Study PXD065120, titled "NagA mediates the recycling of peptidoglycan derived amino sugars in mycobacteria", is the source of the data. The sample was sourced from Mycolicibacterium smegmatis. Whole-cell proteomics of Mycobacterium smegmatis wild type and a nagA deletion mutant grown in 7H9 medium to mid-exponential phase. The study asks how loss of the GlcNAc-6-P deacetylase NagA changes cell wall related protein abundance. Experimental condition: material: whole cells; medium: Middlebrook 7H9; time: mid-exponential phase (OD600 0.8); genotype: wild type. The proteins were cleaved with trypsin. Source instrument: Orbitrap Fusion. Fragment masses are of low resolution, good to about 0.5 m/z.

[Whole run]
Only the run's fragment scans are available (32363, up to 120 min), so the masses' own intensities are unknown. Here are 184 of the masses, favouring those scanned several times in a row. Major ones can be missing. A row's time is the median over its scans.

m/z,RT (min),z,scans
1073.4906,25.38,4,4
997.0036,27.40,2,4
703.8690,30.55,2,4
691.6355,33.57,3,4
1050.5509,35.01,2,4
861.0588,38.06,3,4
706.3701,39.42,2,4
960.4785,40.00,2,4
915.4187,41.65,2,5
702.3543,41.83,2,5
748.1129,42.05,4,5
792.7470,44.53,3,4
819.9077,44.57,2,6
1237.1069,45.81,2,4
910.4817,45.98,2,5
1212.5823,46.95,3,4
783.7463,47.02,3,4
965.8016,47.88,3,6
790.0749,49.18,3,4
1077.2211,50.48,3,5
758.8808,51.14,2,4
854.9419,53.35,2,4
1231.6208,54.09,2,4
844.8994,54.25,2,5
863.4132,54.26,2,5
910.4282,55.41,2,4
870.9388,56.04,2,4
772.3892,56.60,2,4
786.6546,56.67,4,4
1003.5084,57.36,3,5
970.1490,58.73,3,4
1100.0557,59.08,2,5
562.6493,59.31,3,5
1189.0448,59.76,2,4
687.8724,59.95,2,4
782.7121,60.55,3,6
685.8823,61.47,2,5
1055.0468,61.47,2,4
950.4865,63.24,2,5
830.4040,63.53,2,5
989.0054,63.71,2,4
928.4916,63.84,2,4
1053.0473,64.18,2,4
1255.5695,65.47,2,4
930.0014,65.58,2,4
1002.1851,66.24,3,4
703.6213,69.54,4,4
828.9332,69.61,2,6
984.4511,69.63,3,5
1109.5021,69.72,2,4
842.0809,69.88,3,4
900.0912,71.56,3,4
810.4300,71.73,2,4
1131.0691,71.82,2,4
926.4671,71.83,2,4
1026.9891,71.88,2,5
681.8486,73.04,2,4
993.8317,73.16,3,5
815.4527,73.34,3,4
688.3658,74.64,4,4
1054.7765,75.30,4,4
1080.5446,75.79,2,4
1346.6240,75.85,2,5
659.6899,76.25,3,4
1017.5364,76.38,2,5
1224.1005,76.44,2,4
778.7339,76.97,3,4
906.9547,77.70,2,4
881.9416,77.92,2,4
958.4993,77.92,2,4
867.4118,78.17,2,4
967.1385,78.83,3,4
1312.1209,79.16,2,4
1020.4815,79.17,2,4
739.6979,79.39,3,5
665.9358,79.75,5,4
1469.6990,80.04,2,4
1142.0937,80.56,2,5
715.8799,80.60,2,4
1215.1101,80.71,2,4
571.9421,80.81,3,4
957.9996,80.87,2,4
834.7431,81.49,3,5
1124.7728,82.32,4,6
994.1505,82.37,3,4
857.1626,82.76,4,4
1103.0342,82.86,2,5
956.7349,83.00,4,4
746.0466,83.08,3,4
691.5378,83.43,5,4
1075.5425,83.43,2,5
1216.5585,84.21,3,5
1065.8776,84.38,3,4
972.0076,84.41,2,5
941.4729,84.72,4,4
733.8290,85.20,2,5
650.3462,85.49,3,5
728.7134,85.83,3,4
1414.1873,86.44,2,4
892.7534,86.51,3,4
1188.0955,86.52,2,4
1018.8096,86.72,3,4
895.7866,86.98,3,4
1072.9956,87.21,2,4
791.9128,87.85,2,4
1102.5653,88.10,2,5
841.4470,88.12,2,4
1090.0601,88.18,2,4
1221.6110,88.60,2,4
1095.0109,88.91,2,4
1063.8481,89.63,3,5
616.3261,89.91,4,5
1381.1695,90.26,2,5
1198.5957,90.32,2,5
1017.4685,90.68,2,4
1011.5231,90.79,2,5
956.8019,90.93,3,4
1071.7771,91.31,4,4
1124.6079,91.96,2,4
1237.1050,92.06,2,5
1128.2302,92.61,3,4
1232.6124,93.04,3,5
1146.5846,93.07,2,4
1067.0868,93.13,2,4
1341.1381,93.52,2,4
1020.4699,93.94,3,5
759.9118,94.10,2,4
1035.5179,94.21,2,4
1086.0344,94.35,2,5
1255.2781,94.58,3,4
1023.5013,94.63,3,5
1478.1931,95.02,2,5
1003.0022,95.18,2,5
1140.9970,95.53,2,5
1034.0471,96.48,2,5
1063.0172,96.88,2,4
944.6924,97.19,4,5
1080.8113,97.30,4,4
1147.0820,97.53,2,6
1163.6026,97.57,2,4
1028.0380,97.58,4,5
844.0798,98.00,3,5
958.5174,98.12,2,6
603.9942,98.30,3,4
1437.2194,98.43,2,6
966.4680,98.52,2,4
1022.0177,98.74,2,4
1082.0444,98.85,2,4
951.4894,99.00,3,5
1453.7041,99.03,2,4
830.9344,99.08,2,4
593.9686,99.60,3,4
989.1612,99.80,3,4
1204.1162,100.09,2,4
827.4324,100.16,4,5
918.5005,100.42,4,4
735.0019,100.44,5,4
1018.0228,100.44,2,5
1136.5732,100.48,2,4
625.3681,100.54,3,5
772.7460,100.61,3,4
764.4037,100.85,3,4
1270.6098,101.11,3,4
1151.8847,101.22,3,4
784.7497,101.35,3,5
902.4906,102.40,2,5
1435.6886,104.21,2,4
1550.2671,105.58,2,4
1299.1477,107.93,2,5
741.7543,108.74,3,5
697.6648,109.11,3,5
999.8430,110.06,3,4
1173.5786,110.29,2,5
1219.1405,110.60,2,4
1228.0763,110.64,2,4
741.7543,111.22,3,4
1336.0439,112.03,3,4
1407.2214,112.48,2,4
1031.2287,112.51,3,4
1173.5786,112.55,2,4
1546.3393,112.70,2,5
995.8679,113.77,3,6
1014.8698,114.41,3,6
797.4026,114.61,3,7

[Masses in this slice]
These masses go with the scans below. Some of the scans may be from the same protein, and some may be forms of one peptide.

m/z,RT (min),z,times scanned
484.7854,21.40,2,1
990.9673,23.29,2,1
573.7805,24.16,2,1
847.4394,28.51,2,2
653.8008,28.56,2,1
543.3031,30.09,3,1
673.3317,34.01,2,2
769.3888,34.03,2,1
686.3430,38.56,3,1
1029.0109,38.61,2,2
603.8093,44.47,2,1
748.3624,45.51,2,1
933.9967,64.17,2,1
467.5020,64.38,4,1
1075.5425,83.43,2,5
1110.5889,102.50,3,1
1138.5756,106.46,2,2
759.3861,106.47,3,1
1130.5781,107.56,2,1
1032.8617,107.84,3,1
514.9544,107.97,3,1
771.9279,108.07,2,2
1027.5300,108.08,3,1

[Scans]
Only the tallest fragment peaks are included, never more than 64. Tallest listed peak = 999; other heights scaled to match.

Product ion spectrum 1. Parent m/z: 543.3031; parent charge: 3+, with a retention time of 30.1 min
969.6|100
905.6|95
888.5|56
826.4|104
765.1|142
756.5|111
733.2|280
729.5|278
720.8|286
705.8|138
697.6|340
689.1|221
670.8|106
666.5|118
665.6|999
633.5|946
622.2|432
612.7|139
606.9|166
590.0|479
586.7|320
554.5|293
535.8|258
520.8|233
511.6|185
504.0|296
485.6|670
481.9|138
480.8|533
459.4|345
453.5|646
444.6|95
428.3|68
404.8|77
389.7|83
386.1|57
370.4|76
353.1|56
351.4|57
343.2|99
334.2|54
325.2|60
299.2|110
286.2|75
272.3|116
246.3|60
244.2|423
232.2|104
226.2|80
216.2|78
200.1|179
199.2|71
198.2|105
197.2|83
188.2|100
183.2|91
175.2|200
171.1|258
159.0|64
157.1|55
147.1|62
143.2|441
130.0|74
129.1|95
Peak annotations:
m/z 175.2: y1
m/z 272.3: y2
m/z 969.6: y8
m/z 485.6: y8 2+
m/z 535.8: y9 2+
m/z 586.7: y10 2+
m/z 622.2: y11 2+
m/z 665.6: y12 2+
m/z 729.5: y13 2+
m/z 765.1: y14 2+
m/z 171.1: b2
m/z 299.2: b3
m/z 386.1: b4
m/z 157.1: y1-H2O
m/z 143.2: a2
m/z 756.5: b8 or y6-NH3
Suggested sequence: VAQSATTPVM[Oxidation]VVRPR
Posterior probability: 99%
Source protein: Universal stress protein MSMEG_3950/MSMEI_3859 (MSMEG_3950, A0QZA1)

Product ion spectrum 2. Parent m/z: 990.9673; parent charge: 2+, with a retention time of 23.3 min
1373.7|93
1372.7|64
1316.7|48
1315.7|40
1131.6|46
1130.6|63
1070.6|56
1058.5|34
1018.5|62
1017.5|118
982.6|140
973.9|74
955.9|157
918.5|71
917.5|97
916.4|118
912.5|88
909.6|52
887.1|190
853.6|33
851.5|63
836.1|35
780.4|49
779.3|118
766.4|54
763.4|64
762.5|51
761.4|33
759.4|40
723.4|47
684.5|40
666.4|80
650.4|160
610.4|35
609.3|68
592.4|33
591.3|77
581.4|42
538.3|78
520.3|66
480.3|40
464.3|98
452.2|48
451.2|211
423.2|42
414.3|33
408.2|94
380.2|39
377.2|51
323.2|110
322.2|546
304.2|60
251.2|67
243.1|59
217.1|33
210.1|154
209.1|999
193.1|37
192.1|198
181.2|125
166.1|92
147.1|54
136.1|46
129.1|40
Peak annotations:
m/z 147.1: y1
m/z 377.2: y3
m/z 464.3: y4
m/z 209.1: b2
m/z 322.2: b3
m/z 451.2: b4
m/z 538.3: b5
m/z 609.3: b6
m/z 666.4: b7
m/z 723.4: b8
m/z 851.5: b9
m/z 129.1: y1-H2O
m/z 761.4: y7-NH3
m/z 192.1: b2-NH3
m/z 304.2: b3-H2O
m/z 520.3: b5-H2O
m/z 591.3: b6-H2O
m/z 181.2: a2
m/z 423.2: a4
m/z 581.4: a6
m/z 452.2: b4 isotope
m/z 610.4: b6 isotope
Suggested sequence: AHLESAGGQLTHEGQSTEK picked at isotope +1
Posterior probability: 90%
Source protein: DNA protection during starvation protein (dps, A0R692)

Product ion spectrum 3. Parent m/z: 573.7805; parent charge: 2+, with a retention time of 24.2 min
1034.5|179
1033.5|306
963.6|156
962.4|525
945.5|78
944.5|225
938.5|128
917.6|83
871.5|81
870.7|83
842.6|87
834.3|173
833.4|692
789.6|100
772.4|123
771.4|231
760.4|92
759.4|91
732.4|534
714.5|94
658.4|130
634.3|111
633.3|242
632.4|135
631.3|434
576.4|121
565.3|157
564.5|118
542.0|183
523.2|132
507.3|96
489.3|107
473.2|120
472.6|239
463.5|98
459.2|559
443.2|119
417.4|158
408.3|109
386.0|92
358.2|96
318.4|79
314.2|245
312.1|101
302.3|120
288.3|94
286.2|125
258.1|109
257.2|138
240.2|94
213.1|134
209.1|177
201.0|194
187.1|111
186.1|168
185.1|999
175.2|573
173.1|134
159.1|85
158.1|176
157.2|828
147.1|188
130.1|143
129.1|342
Peak annotations:
m/z 175.2: y1
m/z 312.1: y2
m/z 459.2: y3
m/z 631.3: y5
m/z 732.4: y6
m/z 833.4: y7
m/z 417.4: y7 2+
m/z 962.4: y8
m/z 1033.5: y9
m/z 185.1: b2
m/z 314.2: b3
m/z 157.2: a2
m/z 286.2: a3
m/z 944.5: a9 or y8-H2O
m/z 632.4: y5 isotope
m/z 834.3: y7 isotope
m/z 963.6: y8 isotope
m/z 1034.5: y9 isotope
Suggested sequence: LAETTGDFHR
Posterior probability: 99%
Source protein: Regulatory protein GntR, HTH (MSMEG_5201, A0R2Q8)

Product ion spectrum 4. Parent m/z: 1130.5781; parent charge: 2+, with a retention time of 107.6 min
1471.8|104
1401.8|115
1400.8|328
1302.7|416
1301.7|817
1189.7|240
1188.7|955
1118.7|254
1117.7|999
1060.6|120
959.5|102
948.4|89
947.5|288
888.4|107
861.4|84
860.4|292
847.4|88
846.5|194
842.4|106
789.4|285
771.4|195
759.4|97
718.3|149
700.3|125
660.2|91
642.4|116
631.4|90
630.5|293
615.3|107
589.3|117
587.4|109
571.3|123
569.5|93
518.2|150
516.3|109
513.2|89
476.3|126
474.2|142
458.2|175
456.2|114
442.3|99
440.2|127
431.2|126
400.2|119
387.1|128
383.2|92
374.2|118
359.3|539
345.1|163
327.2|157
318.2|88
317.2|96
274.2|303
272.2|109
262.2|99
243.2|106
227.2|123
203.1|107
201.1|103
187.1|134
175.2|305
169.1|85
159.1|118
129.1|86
Peak annotations:
m/z 175.2: y1
m/z 359.3: y3
m/z 474.2: y4
m/z 630.5: y6
m/z 759.4: y7
m/z 846.5: y8
m/z 947.5: y9
m/z 1060.6: y10
m/z 1117.7: y11
m/z 1188.7: y12
m/z 1301.7: y13
m/z 1400.8: y14
m/z 1471.8: y15
m/z 159.1: b2
m/z 345.1: b4
m/z 476.3: b5
m/z 589.3: b6
m/z 718.3: b7
m/z 789.4: b8
m/z 860.4: b9
m/z 959.5: b10
m/z 327.2: b4-H2O
m/z 458.2: b5-H2O
m/z 571.3: b6-H2O
m/z 700.3: b7-H2O
m/z 771.4: b8-H2O
m/z 842.4: b9-H2O
m/z 317.2: a4
m/z 631.4: y6 isotope
m/z 847.4: y8 isotope
m/z 861.4: b9 isotope
m/z 948.4: y9 isotope
m/z 1118.7: y11 isotope
m/z 1189.7: y12 isotope
m/z 1302.7: y13 isotope
m/z 1401.8: y14 isotope
Suggested sequence: ASGEMLEAAVIAGLTSEGVDALR
Posterior probability: 99%
Source protein: Phosphoglucosamine mutase (glmM, A0QSQ1)

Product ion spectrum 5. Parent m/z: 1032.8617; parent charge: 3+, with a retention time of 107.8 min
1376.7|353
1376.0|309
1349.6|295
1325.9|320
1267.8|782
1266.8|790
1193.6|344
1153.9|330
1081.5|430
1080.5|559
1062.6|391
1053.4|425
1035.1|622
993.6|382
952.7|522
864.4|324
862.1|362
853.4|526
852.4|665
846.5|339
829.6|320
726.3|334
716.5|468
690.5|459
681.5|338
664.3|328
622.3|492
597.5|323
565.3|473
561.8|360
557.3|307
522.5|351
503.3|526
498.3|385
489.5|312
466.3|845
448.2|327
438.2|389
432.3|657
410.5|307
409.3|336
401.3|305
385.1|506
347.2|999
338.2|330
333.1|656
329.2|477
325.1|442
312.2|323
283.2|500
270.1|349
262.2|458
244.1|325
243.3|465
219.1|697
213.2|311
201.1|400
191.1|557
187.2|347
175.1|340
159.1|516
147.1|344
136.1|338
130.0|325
Peak annotations:
m/z 147.1: y1
m/z 262.2: y2
m/z 333.1: y3
m/z 432.3: y4
m/z 503.3: y5
m/z 716.5: y7
m/z 829.6: y8
m/z 1266.8: y12
m/z 1053.4: y20 2+
m/z 1376.0: y27 2+
m/z 219.1: b2
m/z 347.2: b3
m/z 448.2: b4
m/z 201.1: b2-H2O
m/z 329.2: b3-H2O
m/z 191.1: a2
m/z 1267.8: y12 isotope
Suggested sequence: M[Oxidation]AQTGSSLAELADAMHSLPQVLINVAVADK
Posterior probability: 90%
Source protein: Phosphoglucosamine mutase (glmM, A0QSQ1)

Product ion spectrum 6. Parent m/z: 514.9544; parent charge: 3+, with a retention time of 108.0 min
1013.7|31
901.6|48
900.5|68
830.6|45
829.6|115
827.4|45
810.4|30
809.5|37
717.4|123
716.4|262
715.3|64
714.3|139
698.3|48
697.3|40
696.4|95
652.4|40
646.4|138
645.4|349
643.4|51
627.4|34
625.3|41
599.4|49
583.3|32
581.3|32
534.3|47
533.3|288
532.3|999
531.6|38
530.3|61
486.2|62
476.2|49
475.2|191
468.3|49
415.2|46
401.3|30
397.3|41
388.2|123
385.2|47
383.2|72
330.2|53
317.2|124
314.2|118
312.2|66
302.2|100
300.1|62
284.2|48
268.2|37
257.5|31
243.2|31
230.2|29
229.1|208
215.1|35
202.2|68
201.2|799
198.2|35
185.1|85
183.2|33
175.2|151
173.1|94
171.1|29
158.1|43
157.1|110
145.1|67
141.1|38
Peak annotations:
m/z 175.2: y1
m/z 317.2: y3
m/z 388.2: y4
m/z 475.2: y5
m/z 532.3: y6
m/z 645.4: y7
m/z 716.4: y8
m/z 829.6: y9
m/z 415.2: y9 2+
m/z 900.5: y10
m/z 1013.7: y11
m/z 229.1: b2
m/z 330.2: b3
m/z 401.3: b4
m/z 530.3: b5
m/z 643.4: b6
m/z 714.3: b7
m/z 827.4: b8
m/z 157.1: y1-H2O
m/z 627.4: y7-H2O
m/z 312.2: b3-H2O
m/z 383.2: b4-H2O
m/z 696.4: b7-H2O
m/z 809.5: b8-H2O
m/z 201.2: a2
m/z 302.2: a3
m/z 476.2: y5 isotope
m/z 533.3: y6 isotope
m/z 646.4: y7 isotope
m/z 697.3: b7-H2O isotope
m/z 715.3: b7 isotope
m/z 717.4: y8 isotope
m/z 830.6: y9 isotope
m/z 901.6: y10 isotope
Suggested sequence: DLTAELALALGSAAAR
Posterior probability: 99%
Source protein: Phosphoglucosamine mutase (glmM, A0QSQ1)

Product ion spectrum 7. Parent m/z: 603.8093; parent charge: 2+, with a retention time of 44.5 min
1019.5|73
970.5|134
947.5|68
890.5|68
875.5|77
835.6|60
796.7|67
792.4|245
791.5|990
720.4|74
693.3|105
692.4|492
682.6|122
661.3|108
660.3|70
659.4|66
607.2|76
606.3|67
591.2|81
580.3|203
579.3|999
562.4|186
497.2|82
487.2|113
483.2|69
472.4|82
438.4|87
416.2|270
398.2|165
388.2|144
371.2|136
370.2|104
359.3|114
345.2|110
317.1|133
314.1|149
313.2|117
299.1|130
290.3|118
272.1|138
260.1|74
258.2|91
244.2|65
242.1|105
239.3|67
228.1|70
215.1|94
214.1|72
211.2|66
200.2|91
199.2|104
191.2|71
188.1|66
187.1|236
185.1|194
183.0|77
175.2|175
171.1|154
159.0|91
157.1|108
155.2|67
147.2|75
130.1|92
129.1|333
Peak annotations:
m/z 175.2: y1
m/z 579.3: y5
m/z 692.4: y6
m/z 791.5: y7
m/z 890.5: y8
m/z 947.5: y9
m/z 260.1: b3
m/z 317.1: b4
m/z 416.2: b5
m/z 157.1: y1-H2O
m/z 562.4: y5-NH3
m/z 242.1: b3-H2O
m/z 299.1: b4-H2O
m/z 398.2: b5-H2O
m/z 497.2: b6-H2O
m/z 388.2: a5
m/z 487.2: a6
m/z 580.3: y5 isotope
m/z 693.3: y6 isotope
m/z 792.4: y7 isotope
Suggested sequence: GSDGVVIPGSYR
Posterior probability: 99%
Source protein: Penicillin-binding protein PbpB (pbpB, A0R022)

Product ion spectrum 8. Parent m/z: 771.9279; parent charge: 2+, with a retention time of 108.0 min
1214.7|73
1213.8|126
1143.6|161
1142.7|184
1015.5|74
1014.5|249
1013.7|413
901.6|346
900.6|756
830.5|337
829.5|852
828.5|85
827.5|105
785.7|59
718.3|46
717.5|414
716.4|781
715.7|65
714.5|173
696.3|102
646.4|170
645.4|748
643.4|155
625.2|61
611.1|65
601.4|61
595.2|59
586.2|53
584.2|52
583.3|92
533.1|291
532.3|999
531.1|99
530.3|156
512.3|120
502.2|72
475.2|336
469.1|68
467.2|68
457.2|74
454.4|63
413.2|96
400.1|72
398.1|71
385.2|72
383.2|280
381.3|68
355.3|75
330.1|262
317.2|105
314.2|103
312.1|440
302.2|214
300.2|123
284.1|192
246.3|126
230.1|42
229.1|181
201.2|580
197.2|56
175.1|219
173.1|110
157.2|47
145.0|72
Same neutral mass as scan 6, at another charge and at about the same time. The peaks in common include that scan's y3, y5, y6, y7, y8, y9, y10 and y11.
Peak annotations:
m/z 175.1: y1
m/z 246.3: y2
m/z 317.2: y3
m/z 475.2: y5
m/z 532.3: y6
m/z 645.4: y7
m/z 716.4: y8
m/z 829.5: y9
m/z 900.6: y10
m/z 1013.7: y11
m/z 1142.7: y12
m/z 1213.8: y13
m/z 229.1: b2
m/z 330.1: b3
m/z 530.3: b5
m/z 643.4: b6
m/z 827.5: b8
m/z 157.2: y1-H2O
m/z 300.2: y3-NH3
m/z 457.2: y5-H2O
m/z 312.1: b3-H2O
m/z 383.2: b4-H2O
m/z 512.3: b5-H2O
m/z 625.2: b6-H2O
m/z 696.3: b7-H2O
m/z 201.2: a2
m/z 302.2: a3
m/z 502.2: a5
m/z 714.5: b7 or y15 2+
m/z 533.1: y6 isotope
m/z 646.4: y7 isotope
m/z 717.5: y8 isotope
m/z 830.5: y9 isotope
m/z 901.6: y10 isotope
m/z 1014.5: y11 isotope
m/z 1143.6: y12 isotope
m/z 1214.7: y13 isotope
Suggested sequence: DLTAELALALGSAAAR
Posterior probability: 99%
Source protein: Phosphoglucosamine mutase (glmM, A0QSQ1)

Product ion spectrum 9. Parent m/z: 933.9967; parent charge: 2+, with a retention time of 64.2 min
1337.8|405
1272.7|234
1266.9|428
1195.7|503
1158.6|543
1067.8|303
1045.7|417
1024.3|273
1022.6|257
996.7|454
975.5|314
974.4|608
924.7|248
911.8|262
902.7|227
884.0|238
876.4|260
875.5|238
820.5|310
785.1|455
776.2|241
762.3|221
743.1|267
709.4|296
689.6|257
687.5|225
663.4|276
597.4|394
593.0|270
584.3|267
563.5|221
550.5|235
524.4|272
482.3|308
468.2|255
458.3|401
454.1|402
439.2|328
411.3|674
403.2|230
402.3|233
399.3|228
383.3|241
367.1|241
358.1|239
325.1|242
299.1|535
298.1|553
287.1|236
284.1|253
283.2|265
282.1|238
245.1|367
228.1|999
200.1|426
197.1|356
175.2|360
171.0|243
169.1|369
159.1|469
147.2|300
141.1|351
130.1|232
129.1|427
Peak annotations:
m/z 147.2: y1
m/z 383.3: y3
m/z 454.1: y4
m/z 974.4: y8
m/z 1045.7: y9
m/z 1158.6: y10
m/z 785.1: y14 2+
m/z 820.5: y15 2+
m/z 228.1: b2
m/z 709.4: b7
m/z 743.1: b14 2+
m/z 129.1: y1-H2O
m/z 282.1: b3-NH3
m/z 875.5: b9-H2O
m/z 876.4: b9-NH3
m/z 200.1: a2
m/z 975.5: y8 isotope
Suggested sequence: VQAPAELLAGYYHAVHK
Posterior probability: 99%
Source protein: Chorismate synthase (MSMEG_0887, A0QQV2)

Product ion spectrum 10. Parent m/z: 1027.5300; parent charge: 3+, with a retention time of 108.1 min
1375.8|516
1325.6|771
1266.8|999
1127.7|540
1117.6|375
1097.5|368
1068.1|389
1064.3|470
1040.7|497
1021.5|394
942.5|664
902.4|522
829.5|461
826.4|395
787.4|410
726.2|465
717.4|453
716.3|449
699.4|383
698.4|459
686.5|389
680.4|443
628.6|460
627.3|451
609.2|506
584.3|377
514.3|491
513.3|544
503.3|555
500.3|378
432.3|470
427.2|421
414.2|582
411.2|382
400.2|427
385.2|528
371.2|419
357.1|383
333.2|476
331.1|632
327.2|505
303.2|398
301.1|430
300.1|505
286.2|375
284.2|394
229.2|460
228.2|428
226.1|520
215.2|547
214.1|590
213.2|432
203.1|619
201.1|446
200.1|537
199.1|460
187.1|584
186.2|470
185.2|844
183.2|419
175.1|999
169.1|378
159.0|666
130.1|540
Compared with scan 5, this peptide measures about 16.00 Da lighter. Recurring here: scan 5's y3, y4, y5, y7, y8, y12 and y27 2+. Shifted by that mass: that scan's b2 to 203.1, b3 to 331.1.
Peak annotations:
m/z 333.2: y3
m/z 432.3: y4
m/z 503.3: y5
m/z 716.3: y7
m/z 829.5: y8
m/z 942.5: y9
m/z 1266.8: y12
m/z 1117.6: y21 2+
m/z 1375.8: y27 2+
m/z 203.1: b2
m/z 331.1: b3
m/z 175.1: a2
m/z 303.2: a3
m/z 1325.6: y26 2+ or b26 2+
m/z 1021.5: precursor-H2O 3+
Suggested sequence: MAQTGSSLAELADAMHSLPQVLINVAVADK
Posterior probability: 90%
Source protein: Phosphoglucosamine mutase (glmM, A0QSQ1)

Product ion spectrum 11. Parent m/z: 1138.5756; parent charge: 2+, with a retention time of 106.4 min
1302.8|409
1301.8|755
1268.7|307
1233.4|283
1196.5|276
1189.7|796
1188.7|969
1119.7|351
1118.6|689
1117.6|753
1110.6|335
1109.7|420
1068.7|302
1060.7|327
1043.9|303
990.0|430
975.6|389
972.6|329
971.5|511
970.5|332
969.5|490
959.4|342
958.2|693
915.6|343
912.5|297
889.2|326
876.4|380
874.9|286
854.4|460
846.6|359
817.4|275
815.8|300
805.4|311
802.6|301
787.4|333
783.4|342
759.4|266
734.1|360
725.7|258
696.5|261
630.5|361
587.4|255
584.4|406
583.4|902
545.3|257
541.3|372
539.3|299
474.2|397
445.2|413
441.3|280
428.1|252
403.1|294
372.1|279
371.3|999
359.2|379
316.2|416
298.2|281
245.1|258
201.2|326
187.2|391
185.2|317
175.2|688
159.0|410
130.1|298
Compared with scan 4, this peptide measures about 15.99 Da heavier. Shared peaks include scan 4's y3, y6, y7, y8, y10, y11, y12 and y13. Moved by the same mass: that scan's b8 to 805.4, b9 to 876.4, b10 to 975.6.
Peak annotations:
m/z 175.2: y1
m/z 359.2: y3
m/z 630.5: y6
m/z 759.4: y7
m/z 846.6: y8
m/z 1060.7: y10
m/z 1117.6: y11
m/z 1188.7: y12
m/z 1301.8: y13
m/z 159.0: b2
m/z 805.4: b8
m/z 876.4: b9
m/z 975.6: b10
m/z 587.4: b6-H2O
m/z 474.2: y4 or b5-H2O
m/z 1189.7: y12 isotope
m/z 1302.8: y13 isotope
Suggested sequence: ASGEM[Oxidation]LEAAVIAGLTSEGVDALR
Posterior probability: 99%
Source protein: Phosphoglucosamine mutase (glmM, A0QSQ1)

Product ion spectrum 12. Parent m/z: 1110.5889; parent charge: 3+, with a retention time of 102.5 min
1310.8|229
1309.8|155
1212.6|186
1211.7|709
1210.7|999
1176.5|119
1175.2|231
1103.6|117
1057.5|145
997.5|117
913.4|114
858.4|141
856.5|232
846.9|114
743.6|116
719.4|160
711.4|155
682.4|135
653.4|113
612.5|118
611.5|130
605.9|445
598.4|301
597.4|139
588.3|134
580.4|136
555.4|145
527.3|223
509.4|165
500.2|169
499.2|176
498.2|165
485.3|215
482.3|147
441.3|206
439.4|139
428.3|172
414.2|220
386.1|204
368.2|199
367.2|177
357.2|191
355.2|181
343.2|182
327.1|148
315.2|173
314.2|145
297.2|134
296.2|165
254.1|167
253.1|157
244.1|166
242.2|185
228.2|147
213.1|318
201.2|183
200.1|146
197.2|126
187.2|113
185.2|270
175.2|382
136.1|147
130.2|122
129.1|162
Peak annotations:
m/z 175.2: y1
m/z 588.3: y6
m/z 719.4: y7
m/z 856.5: y8
m/z 485.3: y9 2+
m/z 1210.7: y12
m/z 605.9: y12 2+
m/z 1309.8: y13
m/z 1103.6: y21 2+
m/z 213.1: b2
m/z 314.2: b3
m/z 527.3: b6
m/z 598.4: b7
m/z 711.4: b8
m/z 296.2: b3-H2O
m/z 367.2: b4-H2O
m/z 509.4: b6-H2O
m/z 580.4: b7-H2O
m/z 185.2: a2
m/z 428.3: a5
m/z 357.2: y3-H2O or a4
m/z 1211.7: y12 isotope
Suggested sequence: IVTAAAAIENGLTNPDEVLQVPGSIHMGGVTVR
Posterior probability: 90%
Source protein: Penicillin-binding protein PbpB (pbpB, A0R022)

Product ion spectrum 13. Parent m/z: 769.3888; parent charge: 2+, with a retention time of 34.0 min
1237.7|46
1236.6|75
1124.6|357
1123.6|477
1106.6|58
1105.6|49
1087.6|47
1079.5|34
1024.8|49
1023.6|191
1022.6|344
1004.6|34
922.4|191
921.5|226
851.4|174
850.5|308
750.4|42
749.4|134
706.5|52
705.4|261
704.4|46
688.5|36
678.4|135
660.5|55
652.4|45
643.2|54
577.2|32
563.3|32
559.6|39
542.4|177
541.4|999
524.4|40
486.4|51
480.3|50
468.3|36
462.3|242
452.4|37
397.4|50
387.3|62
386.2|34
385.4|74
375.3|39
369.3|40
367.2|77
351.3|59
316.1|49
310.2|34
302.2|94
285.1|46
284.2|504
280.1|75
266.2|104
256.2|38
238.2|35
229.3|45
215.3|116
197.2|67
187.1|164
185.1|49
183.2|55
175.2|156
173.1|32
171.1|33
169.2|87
Peak annotations:
m/z 175.2: y1
m/z 375.3: y3
m/z 462.3: y4
m/z 577.2: y5
m/z 678.4: y6
m/z 749.4: y7
m/z 850.5: y8
m/z 921.5: y9
m/z 1022.6: y10
m/z 1123.6: y11
m/z 1236.6: y12
m/z 302.2: b3
m/z 688.5: b7
m/z 1004.6: y10-H2O
m/z 1105.6: y11-H2O
m/z 1106.6: y11-NH3
m/z 183.2: b2-H2O
m/z 284.2: b3-H2O
m/z 397.4: b4-H2O
m/z 387.3: a4
m/z 750.4: y7 isotope
m/z 851.4: y8 isotope
m/z 1023.6: y10 isotope
m/z 1124.6: y11 isotope
m/z 1237.7: y12 isotope
Suggested sequence: LSTITTATATDSAER
Posterior probability: 99%
Source protein: Phosphoglucosamine mutase (glmM, A0QSQ1)

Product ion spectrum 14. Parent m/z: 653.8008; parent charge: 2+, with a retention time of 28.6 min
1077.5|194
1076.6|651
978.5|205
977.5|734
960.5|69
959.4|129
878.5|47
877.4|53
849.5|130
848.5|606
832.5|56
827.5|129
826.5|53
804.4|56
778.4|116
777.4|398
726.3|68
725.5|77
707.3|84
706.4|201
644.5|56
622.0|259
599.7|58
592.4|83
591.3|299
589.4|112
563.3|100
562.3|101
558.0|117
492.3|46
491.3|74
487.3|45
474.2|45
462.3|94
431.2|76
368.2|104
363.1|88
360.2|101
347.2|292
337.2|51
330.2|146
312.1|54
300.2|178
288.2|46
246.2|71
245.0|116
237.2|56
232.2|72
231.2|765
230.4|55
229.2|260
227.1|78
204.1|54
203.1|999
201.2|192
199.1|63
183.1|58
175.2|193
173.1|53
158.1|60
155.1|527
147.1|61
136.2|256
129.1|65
Peak annotations:
m/z 175.2: y1
m/z 246.2: y2
m/z 347.2: y3
m/z 462.3: y4
m/z 591.3: y5
m/z 706.4: y6
m/z 777.4: y7
m/z 848.5: y8
m/z 977.5: y9
m/z 1076.6: y10
m/z 231.2: b2
m/z 330.2: b3
m/z 158.1: y1-NH3
m/z 229.2: y2-NH3
m/z 959.4: y9-H2O
m/z 312.1: b3-H2O
m/z 827.5: b8-H2O
m/z 203.1: a2
m/z 592.4: y5 isotope
m/z 707.3: y6 isotope
m/z 778.4: y7 isotope
m/z 849.5: y8 isotope
m/z 978.5: y9 isotope
m/z 1077.5: y10 isotope
Suggested sequence: VMVEAADEDTAR
Posterior probability: 99%
Source protein: Phosphoglucosamine mutase (glmM, A0QSQ1)

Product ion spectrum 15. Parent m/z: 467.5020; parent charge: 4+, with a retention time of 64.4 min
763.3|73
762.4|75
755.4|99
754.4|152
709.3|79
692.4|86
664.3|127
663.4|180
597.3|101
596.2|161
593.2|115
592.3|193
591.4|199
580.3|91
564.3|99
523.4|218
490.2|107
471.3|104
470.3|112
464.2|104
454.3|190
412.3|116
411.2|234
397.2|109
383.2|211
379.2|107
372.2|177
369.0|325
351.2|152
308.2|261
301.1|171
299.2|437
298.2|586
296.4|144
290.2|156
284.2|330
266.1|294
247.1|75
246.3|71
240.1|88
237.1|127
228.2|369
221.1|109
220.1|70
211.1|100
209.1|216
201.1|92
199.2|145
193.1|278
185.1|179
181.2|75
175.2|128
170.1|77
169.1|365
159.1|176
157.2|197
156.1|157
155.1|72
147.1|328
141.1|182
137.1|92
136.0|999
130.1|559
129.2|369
The same neutral mass as scan 9, at another charge and at about the same time. Shared peaks include scan 9's b2, b7, y1, y3 and y4.
Peak annotations:
m/z 147.1: y1
m/z 284.2: y2
m/z 383.2: y3
m/z 454.3: y4
m/z 591.4: y5
m/z 754.4: y6
m/z 523.4: y9 2+
m/z 580.3: y10 2+
m/z 228.2: b2
m/z 596.2: b6
m/z 709.3: b7
m/z 129.2: y1-H2O
m/z 130.1: y1-NH3
m/z 266.1: y2-H2O
m/z 211.1: b2-NH3
m/z 379.2: b4-NH3
m/z 136.0: immonium Y
Suggested sequence: VQAPAELLAGYYHAVHK
Posterior probability: 99%
Source protein: Chorismate synthase (MSMEG_0887, A0QQV2)

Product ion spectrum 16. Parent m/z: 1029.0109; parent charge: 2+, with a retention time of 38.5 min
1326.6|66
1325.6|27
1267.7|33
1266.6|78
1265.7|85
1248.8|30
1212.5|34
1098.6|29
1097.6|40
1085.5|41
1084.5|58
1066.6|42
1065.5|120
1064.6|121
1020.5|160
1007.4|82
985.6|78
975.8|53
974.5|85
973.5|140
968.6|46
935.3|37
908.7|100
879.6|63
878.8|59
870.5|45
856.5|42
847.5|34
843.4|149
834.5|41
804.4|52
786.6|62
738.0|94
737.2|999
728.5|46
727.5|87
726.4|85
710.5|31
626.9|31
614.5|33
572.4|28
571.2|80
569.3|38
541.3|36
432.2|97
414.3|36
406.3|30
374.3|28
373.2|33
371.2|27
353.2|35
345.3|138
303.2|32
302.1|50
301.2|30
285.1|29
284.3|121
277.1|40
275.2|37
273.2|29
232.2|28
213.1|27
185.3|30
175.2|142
Peak annotations:
m/z 175.2: y1
m/z 345.3: y3
m/z 571.2: y5
m/z 727.5: y6
m/z 856.5: y7
m/z 737.2: y13 2+
m/z 843.4: y15 2+
m/z 302.1: b3
m/z 373.2: b4
m/z 710.5: y6-NH3
m/z 968.6: y8-NH3
m/z 1097.6: y9-NH3
m/z 284.3: b3-H2O
m/z 726.4: b8-NH3
m/z 614.5: a7
m/z 572.4: y5 isotope
m/z 728.5: y6 isotope
m/z 1098.6: y9-NH3 isotope
Suggested sequence: STIAPDGTVTEEERPEGIR
Posterior probability: 99%
Source protein: Penicillin-binding protein PbpB (pbpB, A0R022)

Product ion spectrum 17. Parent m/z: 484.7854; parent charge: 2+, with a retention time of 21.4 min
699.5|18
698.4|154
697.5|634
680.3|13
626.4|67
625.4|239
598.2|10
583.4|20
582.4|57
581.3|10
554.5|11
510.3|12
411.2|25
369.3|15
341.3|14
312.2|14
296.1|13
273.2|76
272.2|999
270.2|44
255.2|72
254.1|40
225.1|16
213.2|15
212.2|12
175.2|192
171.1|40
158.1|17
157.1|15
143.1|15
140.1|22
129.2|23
Peak annotations:
m/z 175.2: y1
m/z 272.2: y2
m/z 171.1: b2
m/z 270.2: b3
m/z 582.4: b6
m/z 697.5: b7
m/z 254.1: y2-H2O
m/z 255.2: y2-NH3
m/z 698.4: b7 isotope
Suggested sequence: VAVVGRDPR
Posterior probability: 99%
Source protein: Phosphoglucosamine mutase (glmM, A0QSQ1)

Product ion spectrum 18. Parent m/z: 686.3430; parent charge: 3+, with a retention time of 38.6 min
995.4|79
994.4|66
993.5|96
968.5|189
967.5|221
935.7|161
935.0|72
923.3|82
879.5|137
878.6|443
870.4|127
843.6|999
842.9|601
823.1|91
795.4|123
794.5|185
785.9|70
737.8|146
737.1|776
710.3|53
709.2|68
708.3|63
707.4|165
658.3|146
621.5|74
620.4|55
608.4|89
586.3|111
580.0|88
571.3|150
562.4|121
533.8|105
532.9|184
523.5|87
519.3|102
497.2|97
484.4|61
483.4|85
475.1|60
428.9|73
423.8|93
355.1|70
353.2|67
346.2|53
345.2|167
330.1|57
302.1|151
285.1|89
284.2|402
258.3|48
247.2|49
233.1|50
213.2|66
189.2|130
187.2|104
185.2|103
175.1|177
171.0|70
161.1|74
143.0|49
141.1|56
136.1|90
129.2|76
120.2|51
The same neutral mass as scan 16, in a different charge state and at about the same time. Shared peaks include scan 16's b3, y1, y3, y5, y13 2+ and y15 2+.
Peak annotations:
m/z 175.1: y1
m/z 345.2: y3
m/z 571.3: y5
m/z 428.9: y7 2+
m/z 608.4: y10 2+
m/z 737.1: y13 2+
m/z 794.5: y14 2+
m/z 842.9: y15 2+
m/z 562.4: y15 3+
m/z 878.6: y16 2+
m/z 586.3: y16 3+
m/z 935.0: y17 2+
m/z 189.2: b2
m/z 302.1: b3
m/z 967.5: y8-H2O
m/z 284.2: b3-H2O
m/z 161.1: a2
Suggested sequence: STIAPDGTVTEEERPEGIR
Posterior probability: 99%
Source protein: Penicillin-binding protein PbpB (pbpB, A0R022)

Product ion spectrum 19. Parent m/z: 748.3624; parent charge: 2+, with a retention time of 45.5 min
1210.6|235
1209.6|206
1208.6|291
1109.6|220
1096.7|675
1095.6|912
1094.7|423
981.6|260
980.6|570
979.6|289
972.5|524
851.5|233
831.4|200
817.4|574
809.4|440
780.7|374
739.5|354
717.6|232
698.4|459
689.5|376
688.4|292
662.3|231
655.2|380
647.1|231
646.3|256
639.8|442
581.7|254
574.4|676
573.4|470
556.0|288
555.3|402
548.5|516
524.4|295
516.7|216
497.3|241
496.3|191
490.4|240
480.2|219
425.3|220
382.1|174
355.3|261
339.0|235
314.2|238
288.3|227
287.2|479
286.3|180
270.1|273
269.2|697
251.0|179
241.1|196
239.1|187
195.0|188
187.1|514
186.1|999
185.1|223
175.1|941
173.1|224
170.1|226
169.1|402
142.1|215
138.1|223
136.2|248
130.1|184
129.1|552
Peak annotations:
m/z 175.1: y1
m/z 646.3: y5
m/z 809.4: y6
m/z 972.5: y7
m/z 1109.6: y8
m/z 555.3: y8 2+
m/z 1210.6: y9
m/z 662.3: y10 2+
m/z 173.1: b2
m/z 286.3: b3
m/z 524.4: b5
m/z 1094.7: b9
m/z 496.3: a5
m/z 739.5: precursor-H2O 2+
m/z 136.2: immonium Y
Suggested sequence: TALTHYYDELNR
Posterior probability: 99%
Source protein: Transcriptional regulatory protein PadR (MSMEG_0469, A0QPP3)

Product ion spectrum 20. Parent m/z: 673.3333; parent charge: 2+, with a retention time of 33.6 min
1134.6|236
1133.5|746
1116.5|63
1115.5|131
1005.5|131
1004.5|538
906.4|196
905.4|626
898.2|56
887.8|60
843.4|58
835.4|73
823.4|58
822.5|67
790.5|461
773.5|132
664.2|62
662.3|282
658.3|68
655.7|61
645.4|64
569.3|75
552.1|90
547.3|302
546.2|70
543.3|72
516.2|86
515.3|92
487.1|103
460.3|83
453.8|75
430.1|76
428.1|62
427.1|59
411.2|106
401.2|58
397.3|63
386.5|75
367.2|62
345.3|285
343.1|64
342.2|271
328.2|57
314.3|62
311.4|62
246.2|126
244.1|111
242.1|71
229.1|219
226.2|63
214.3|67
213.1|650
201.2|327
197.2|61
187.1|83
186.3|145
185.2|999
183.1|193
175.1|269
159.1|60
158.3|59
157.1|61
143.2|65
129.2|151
Peak annotations:
m/z 175.1: y1
m/z 246.2: y2
m/z 345.3: y3
m/z 460.3: y4
m/z 547.3: y5
m/z 662.3: y6
m/z 790.5: y7
m/z 905.4: y8
m/z 1004.5: y9
m/z 1133.5: y10
m/z 213.1: b2
m/z 342.2: b3
m/z 157.1: y1-H2O
m/z 229.1: y2-NH3
m/z 328.2: y3-NH3
m/z 645.4: y6-NH3
m/z 773.5: y7-NH3
m/z 1115.5: y10-H2O
m/z 185.2: a2
m/z 314.3: a3
m/z 906.4: y8 isotope
m/z 1005.5: y9 isotope
m/z 1134.6: y10 isotope
Suggested sequence: LVEVDQDSDVAR
Posterior probability: 99%
Source protein: Transcriptional regulatory protein PadR (MSMEG_0469, A0QPP3)

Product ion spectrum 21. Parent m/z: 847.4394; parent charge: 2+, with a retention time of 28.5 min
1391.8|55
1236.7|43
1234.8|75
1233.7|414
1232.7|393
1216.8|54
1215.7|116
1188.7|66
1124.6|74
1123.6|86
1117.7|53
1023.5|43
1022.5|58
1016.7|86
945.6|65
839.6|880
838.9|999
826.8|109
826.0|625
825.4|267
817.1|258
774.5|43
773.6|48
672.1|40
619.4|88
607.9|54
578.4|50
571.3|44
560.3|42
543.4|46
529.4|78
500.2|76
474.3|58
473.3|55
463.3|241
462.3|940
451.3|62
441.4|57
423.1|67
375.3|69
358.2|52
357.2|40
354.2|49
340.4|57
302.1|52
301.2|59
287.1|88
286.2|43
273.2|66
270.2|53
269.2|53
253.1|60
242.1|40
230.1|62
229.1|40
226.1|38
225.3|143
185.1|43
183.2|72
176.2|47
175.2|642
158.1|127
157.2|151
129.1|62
Compared with scan 13, the neutral mass is about 156.10 Da heavier. The peaks in common include scan 13's y1, y3, y4, y10, y11 and y12.
Peak annotations:
m/z 175.2: y1
m/z 375.3: y3
m/z 462.3: y4
m/z 1022.5: y10
m/z 1123.6: y11
m/z 1236.7: y12
m/z 571.3: b5
m/z 773.6: b7
m/z 945.6: b9
m/z 1016.7: b10
m/z 1117.7: b11
m/z 1232.7: b12
m/z 157.2: y1-H2O
m/z 286.2: y2-H2O
m/z 287.1: y2-NH3
m/z 358.2: y3-NH3
m/z 560.3: y5-NH3
m/z 253.1: b2-NH3
m/z 340.4: b3-NH3
m/z 441.4: b4-NH3
m/z 1215.7: b12-NH3
m/z 543.4: a5
m/z 838.9: precursor-H2O 2+
m/z 463.3: y4 isotope
m/z 1023.5: y10 isotope
m/z 1124.6: y11 isotope
m/z 1216.8: b12-NH3 isotope
Suggested sequence: RLSTITTATATDSAER
Posterior probability: 99%
Source protein: Phosphoglucosamine mutase (glmM, A0QSQ1)

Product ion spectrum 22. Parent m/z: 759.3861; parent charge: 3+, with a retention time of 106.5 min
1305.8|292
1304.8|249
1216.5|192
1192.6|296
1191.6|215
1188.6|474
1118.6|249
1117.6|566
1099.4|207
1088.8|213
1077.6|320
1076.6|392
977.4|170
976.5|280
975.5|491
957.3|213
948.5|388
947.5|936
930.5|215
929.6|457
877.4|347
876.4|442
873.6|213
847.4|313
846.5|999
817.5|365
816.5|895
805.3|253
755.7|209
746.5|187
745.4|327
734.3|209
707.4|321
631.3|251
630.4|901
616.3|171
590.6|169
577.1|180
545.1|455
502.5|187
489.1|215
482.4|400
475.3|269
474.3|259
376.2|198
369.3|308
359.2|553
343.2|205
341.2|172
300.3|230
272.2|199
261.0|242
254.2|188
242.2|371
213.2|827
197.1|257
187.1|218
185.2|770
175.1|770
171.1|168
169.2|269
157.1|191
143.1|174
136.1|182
Same neutral mass as scan 11, at another charge and at about the same time. Shared peaks include scan 11's b9, b10, y1, y3, y6, y8, y11 and y12.
Peak annotations:
m/z 175.1: y1
m/z 359.2: y3
m/z 474.3: y4
m/z 630.4: y6
m/z 846.5: y8
m/z 947.5: y9
m/z 1117.6: y11
m/z 1188.6: y12
m/z 734.3: b7
m/z 805.3: b8
m/z 876.4: b9
m/z 975.5: b10
m/z 545.1: b11 2+
m/z 1216.5: b13
m/z 157.1: y1-H2O
m/z 341.2: y3-H2O
m/z 631.3: y6 isotope
m/z 847.4: y8 isotope
m/z 948.5: y9 isotope
m/z 976.5: b10 isotope
m/z 1118.6: y11 isotope
Suggested sequence: ASGEM[Oxidation]LEAAVIAGLTSEGVDALR
Posterior probability: 99%
Source protein: Phosphoglucosamine mutase (glmM, A0QSQ1)

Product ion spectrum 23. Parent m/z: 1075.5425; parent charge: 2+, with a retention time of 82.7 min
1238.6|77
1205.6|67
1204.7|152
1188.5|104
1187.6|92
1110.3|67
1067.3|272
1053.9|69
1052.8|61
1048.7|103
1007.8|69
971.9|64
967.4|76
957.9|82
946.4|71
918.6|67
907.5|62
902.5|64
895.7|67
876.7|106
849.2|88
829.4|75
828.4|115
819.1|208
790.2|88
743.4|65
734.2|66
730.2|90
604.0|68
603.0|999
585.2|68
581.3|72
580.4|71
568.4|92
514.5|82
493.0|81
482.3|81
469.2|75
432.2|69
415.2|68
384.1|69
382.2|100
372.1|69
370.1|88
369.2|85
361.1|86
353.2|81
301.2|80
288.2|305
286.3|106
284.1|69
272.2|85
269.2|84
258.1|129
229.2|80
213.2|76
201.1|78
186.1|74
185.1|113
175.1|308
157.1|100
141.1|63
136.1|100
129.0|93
Peak annotations:
m/z 175.1: y1
m/z 288.2: y2
m/z 828.4: y7
m/z 1204.7: y10
m/z 603.0: y10 2+
m/z 819.1: y14 2+
m/z 514.5: b6
m/z 585.2: b7
m/z 946.4: b10
m/z 157.1: y1-H2O
m/z 967.4: y8-NH3
m/z 1187.6: y10-NH3
m/z 141.1: b2-H2O
m/z 382.2: b5-H2O
m/z 568.4: b7-NH3
m/z 301.2: a4
m/z 372.1: a5
m/z 136.1: immonium Y
m/z 829.4: y7 isotope
m/z 1205.6: y10 isotope
Suggested sequence: GTGIANAVFDGYRPWAGEIR
Posterior probability: 90%
Source protein: Large ribosomal subunit assembly factor BipA (typA, I7G6X1)

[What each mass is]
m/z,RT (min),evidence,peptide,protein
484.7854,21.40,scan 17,VAVVGRDPR,glmM
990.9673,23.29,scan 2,AHLESAGGQLTHEGQSTEK picked at isotope +1,dps
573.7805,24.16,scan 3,LAETTGDFHR,"Regulatory protein GntR, HTH (A0R2Q8)"
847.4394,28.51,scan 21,RLSTITTATATDSAER,glmM
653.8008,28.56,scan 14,VMVEAADEDTAR,glmM
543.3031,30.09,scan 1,VAQSATTPVM[Oxidation]VVRPR,MSMEG_3950
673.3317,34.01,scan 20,LVEVDQDSDVAR,Transcriptional regulatory protein PadR (A0QPP3)
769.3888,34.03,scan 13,LSTITTATATDSAER,glmM
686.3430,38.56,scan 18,STIAPDGTVTEEERPEGIR,pbpB
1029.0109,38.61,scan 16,STIAPDGTVTEEERPEGIR,pbpB
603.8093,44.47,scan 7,GSDGVVIPGSYR,pbpB
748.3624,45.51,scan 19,TALTHYYDELNR,Transcriptional regulatory protein PadR (A0QPP3)
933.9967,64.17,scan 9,VQAPAELLAGYYHAVHK,Chorismate synthase (A0QQV2)
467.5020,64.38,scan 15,VQAPAELLAGYYHAVHK,Chorismate synthase (A0QQV2)
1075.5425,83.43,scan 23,GTGIANAVFDGYRPWAGEIR,typA
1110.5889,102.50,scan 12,IVTAAAAIENGLTNPDEVLQVPGSIHMGGVTVR,pbpB
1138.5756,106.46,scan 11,ASGEM[Oxidation]LEAAVIAGLTSEGVDALR,glmM
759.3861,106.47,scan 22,ASGEM[Oxidation]LEAAVIAGLTSEGVDALR,glmM
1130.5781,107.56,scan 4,ASGEMLEAAVIAGLTSEGVDALR,glmM
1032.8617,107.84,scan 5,M[Oxidation]AQTGSSLAELADAMHSLPQVLINVAVADK,glmM
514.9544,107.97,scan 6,DLTAELALALGSAAAR,glmM
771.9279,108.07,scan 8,DLTAELALALGSAAAR,glmM
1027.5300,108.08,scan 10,MAQTGSSLAELADAMHSLPQVLINVAVADK,glmM

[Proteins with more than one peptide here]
- Scans 4, 5, 6, 8, 10, 11, 13, 14, 17, 21 and 22: 7 peptides of Phosphoglucosamine mutase (glmM, A0QSQ1). These scans cover residues 17-48, 52-83, 360-389 and 428-439 of its 453 residues.
- Scans 7, 12, 16 and 18: 3 peptides of Penicillin-binding protein PbpB (pbpB, A0R022). These scans cover residues 257-268, 359-391 and 500-518 of its 648 residues.
- Scans 19 and 20: 2 peptides of Transcriptional regulatory protein PadR (MSMEG_0469, A0QPP3). These scans cover residues 144-167 of its 290 residues.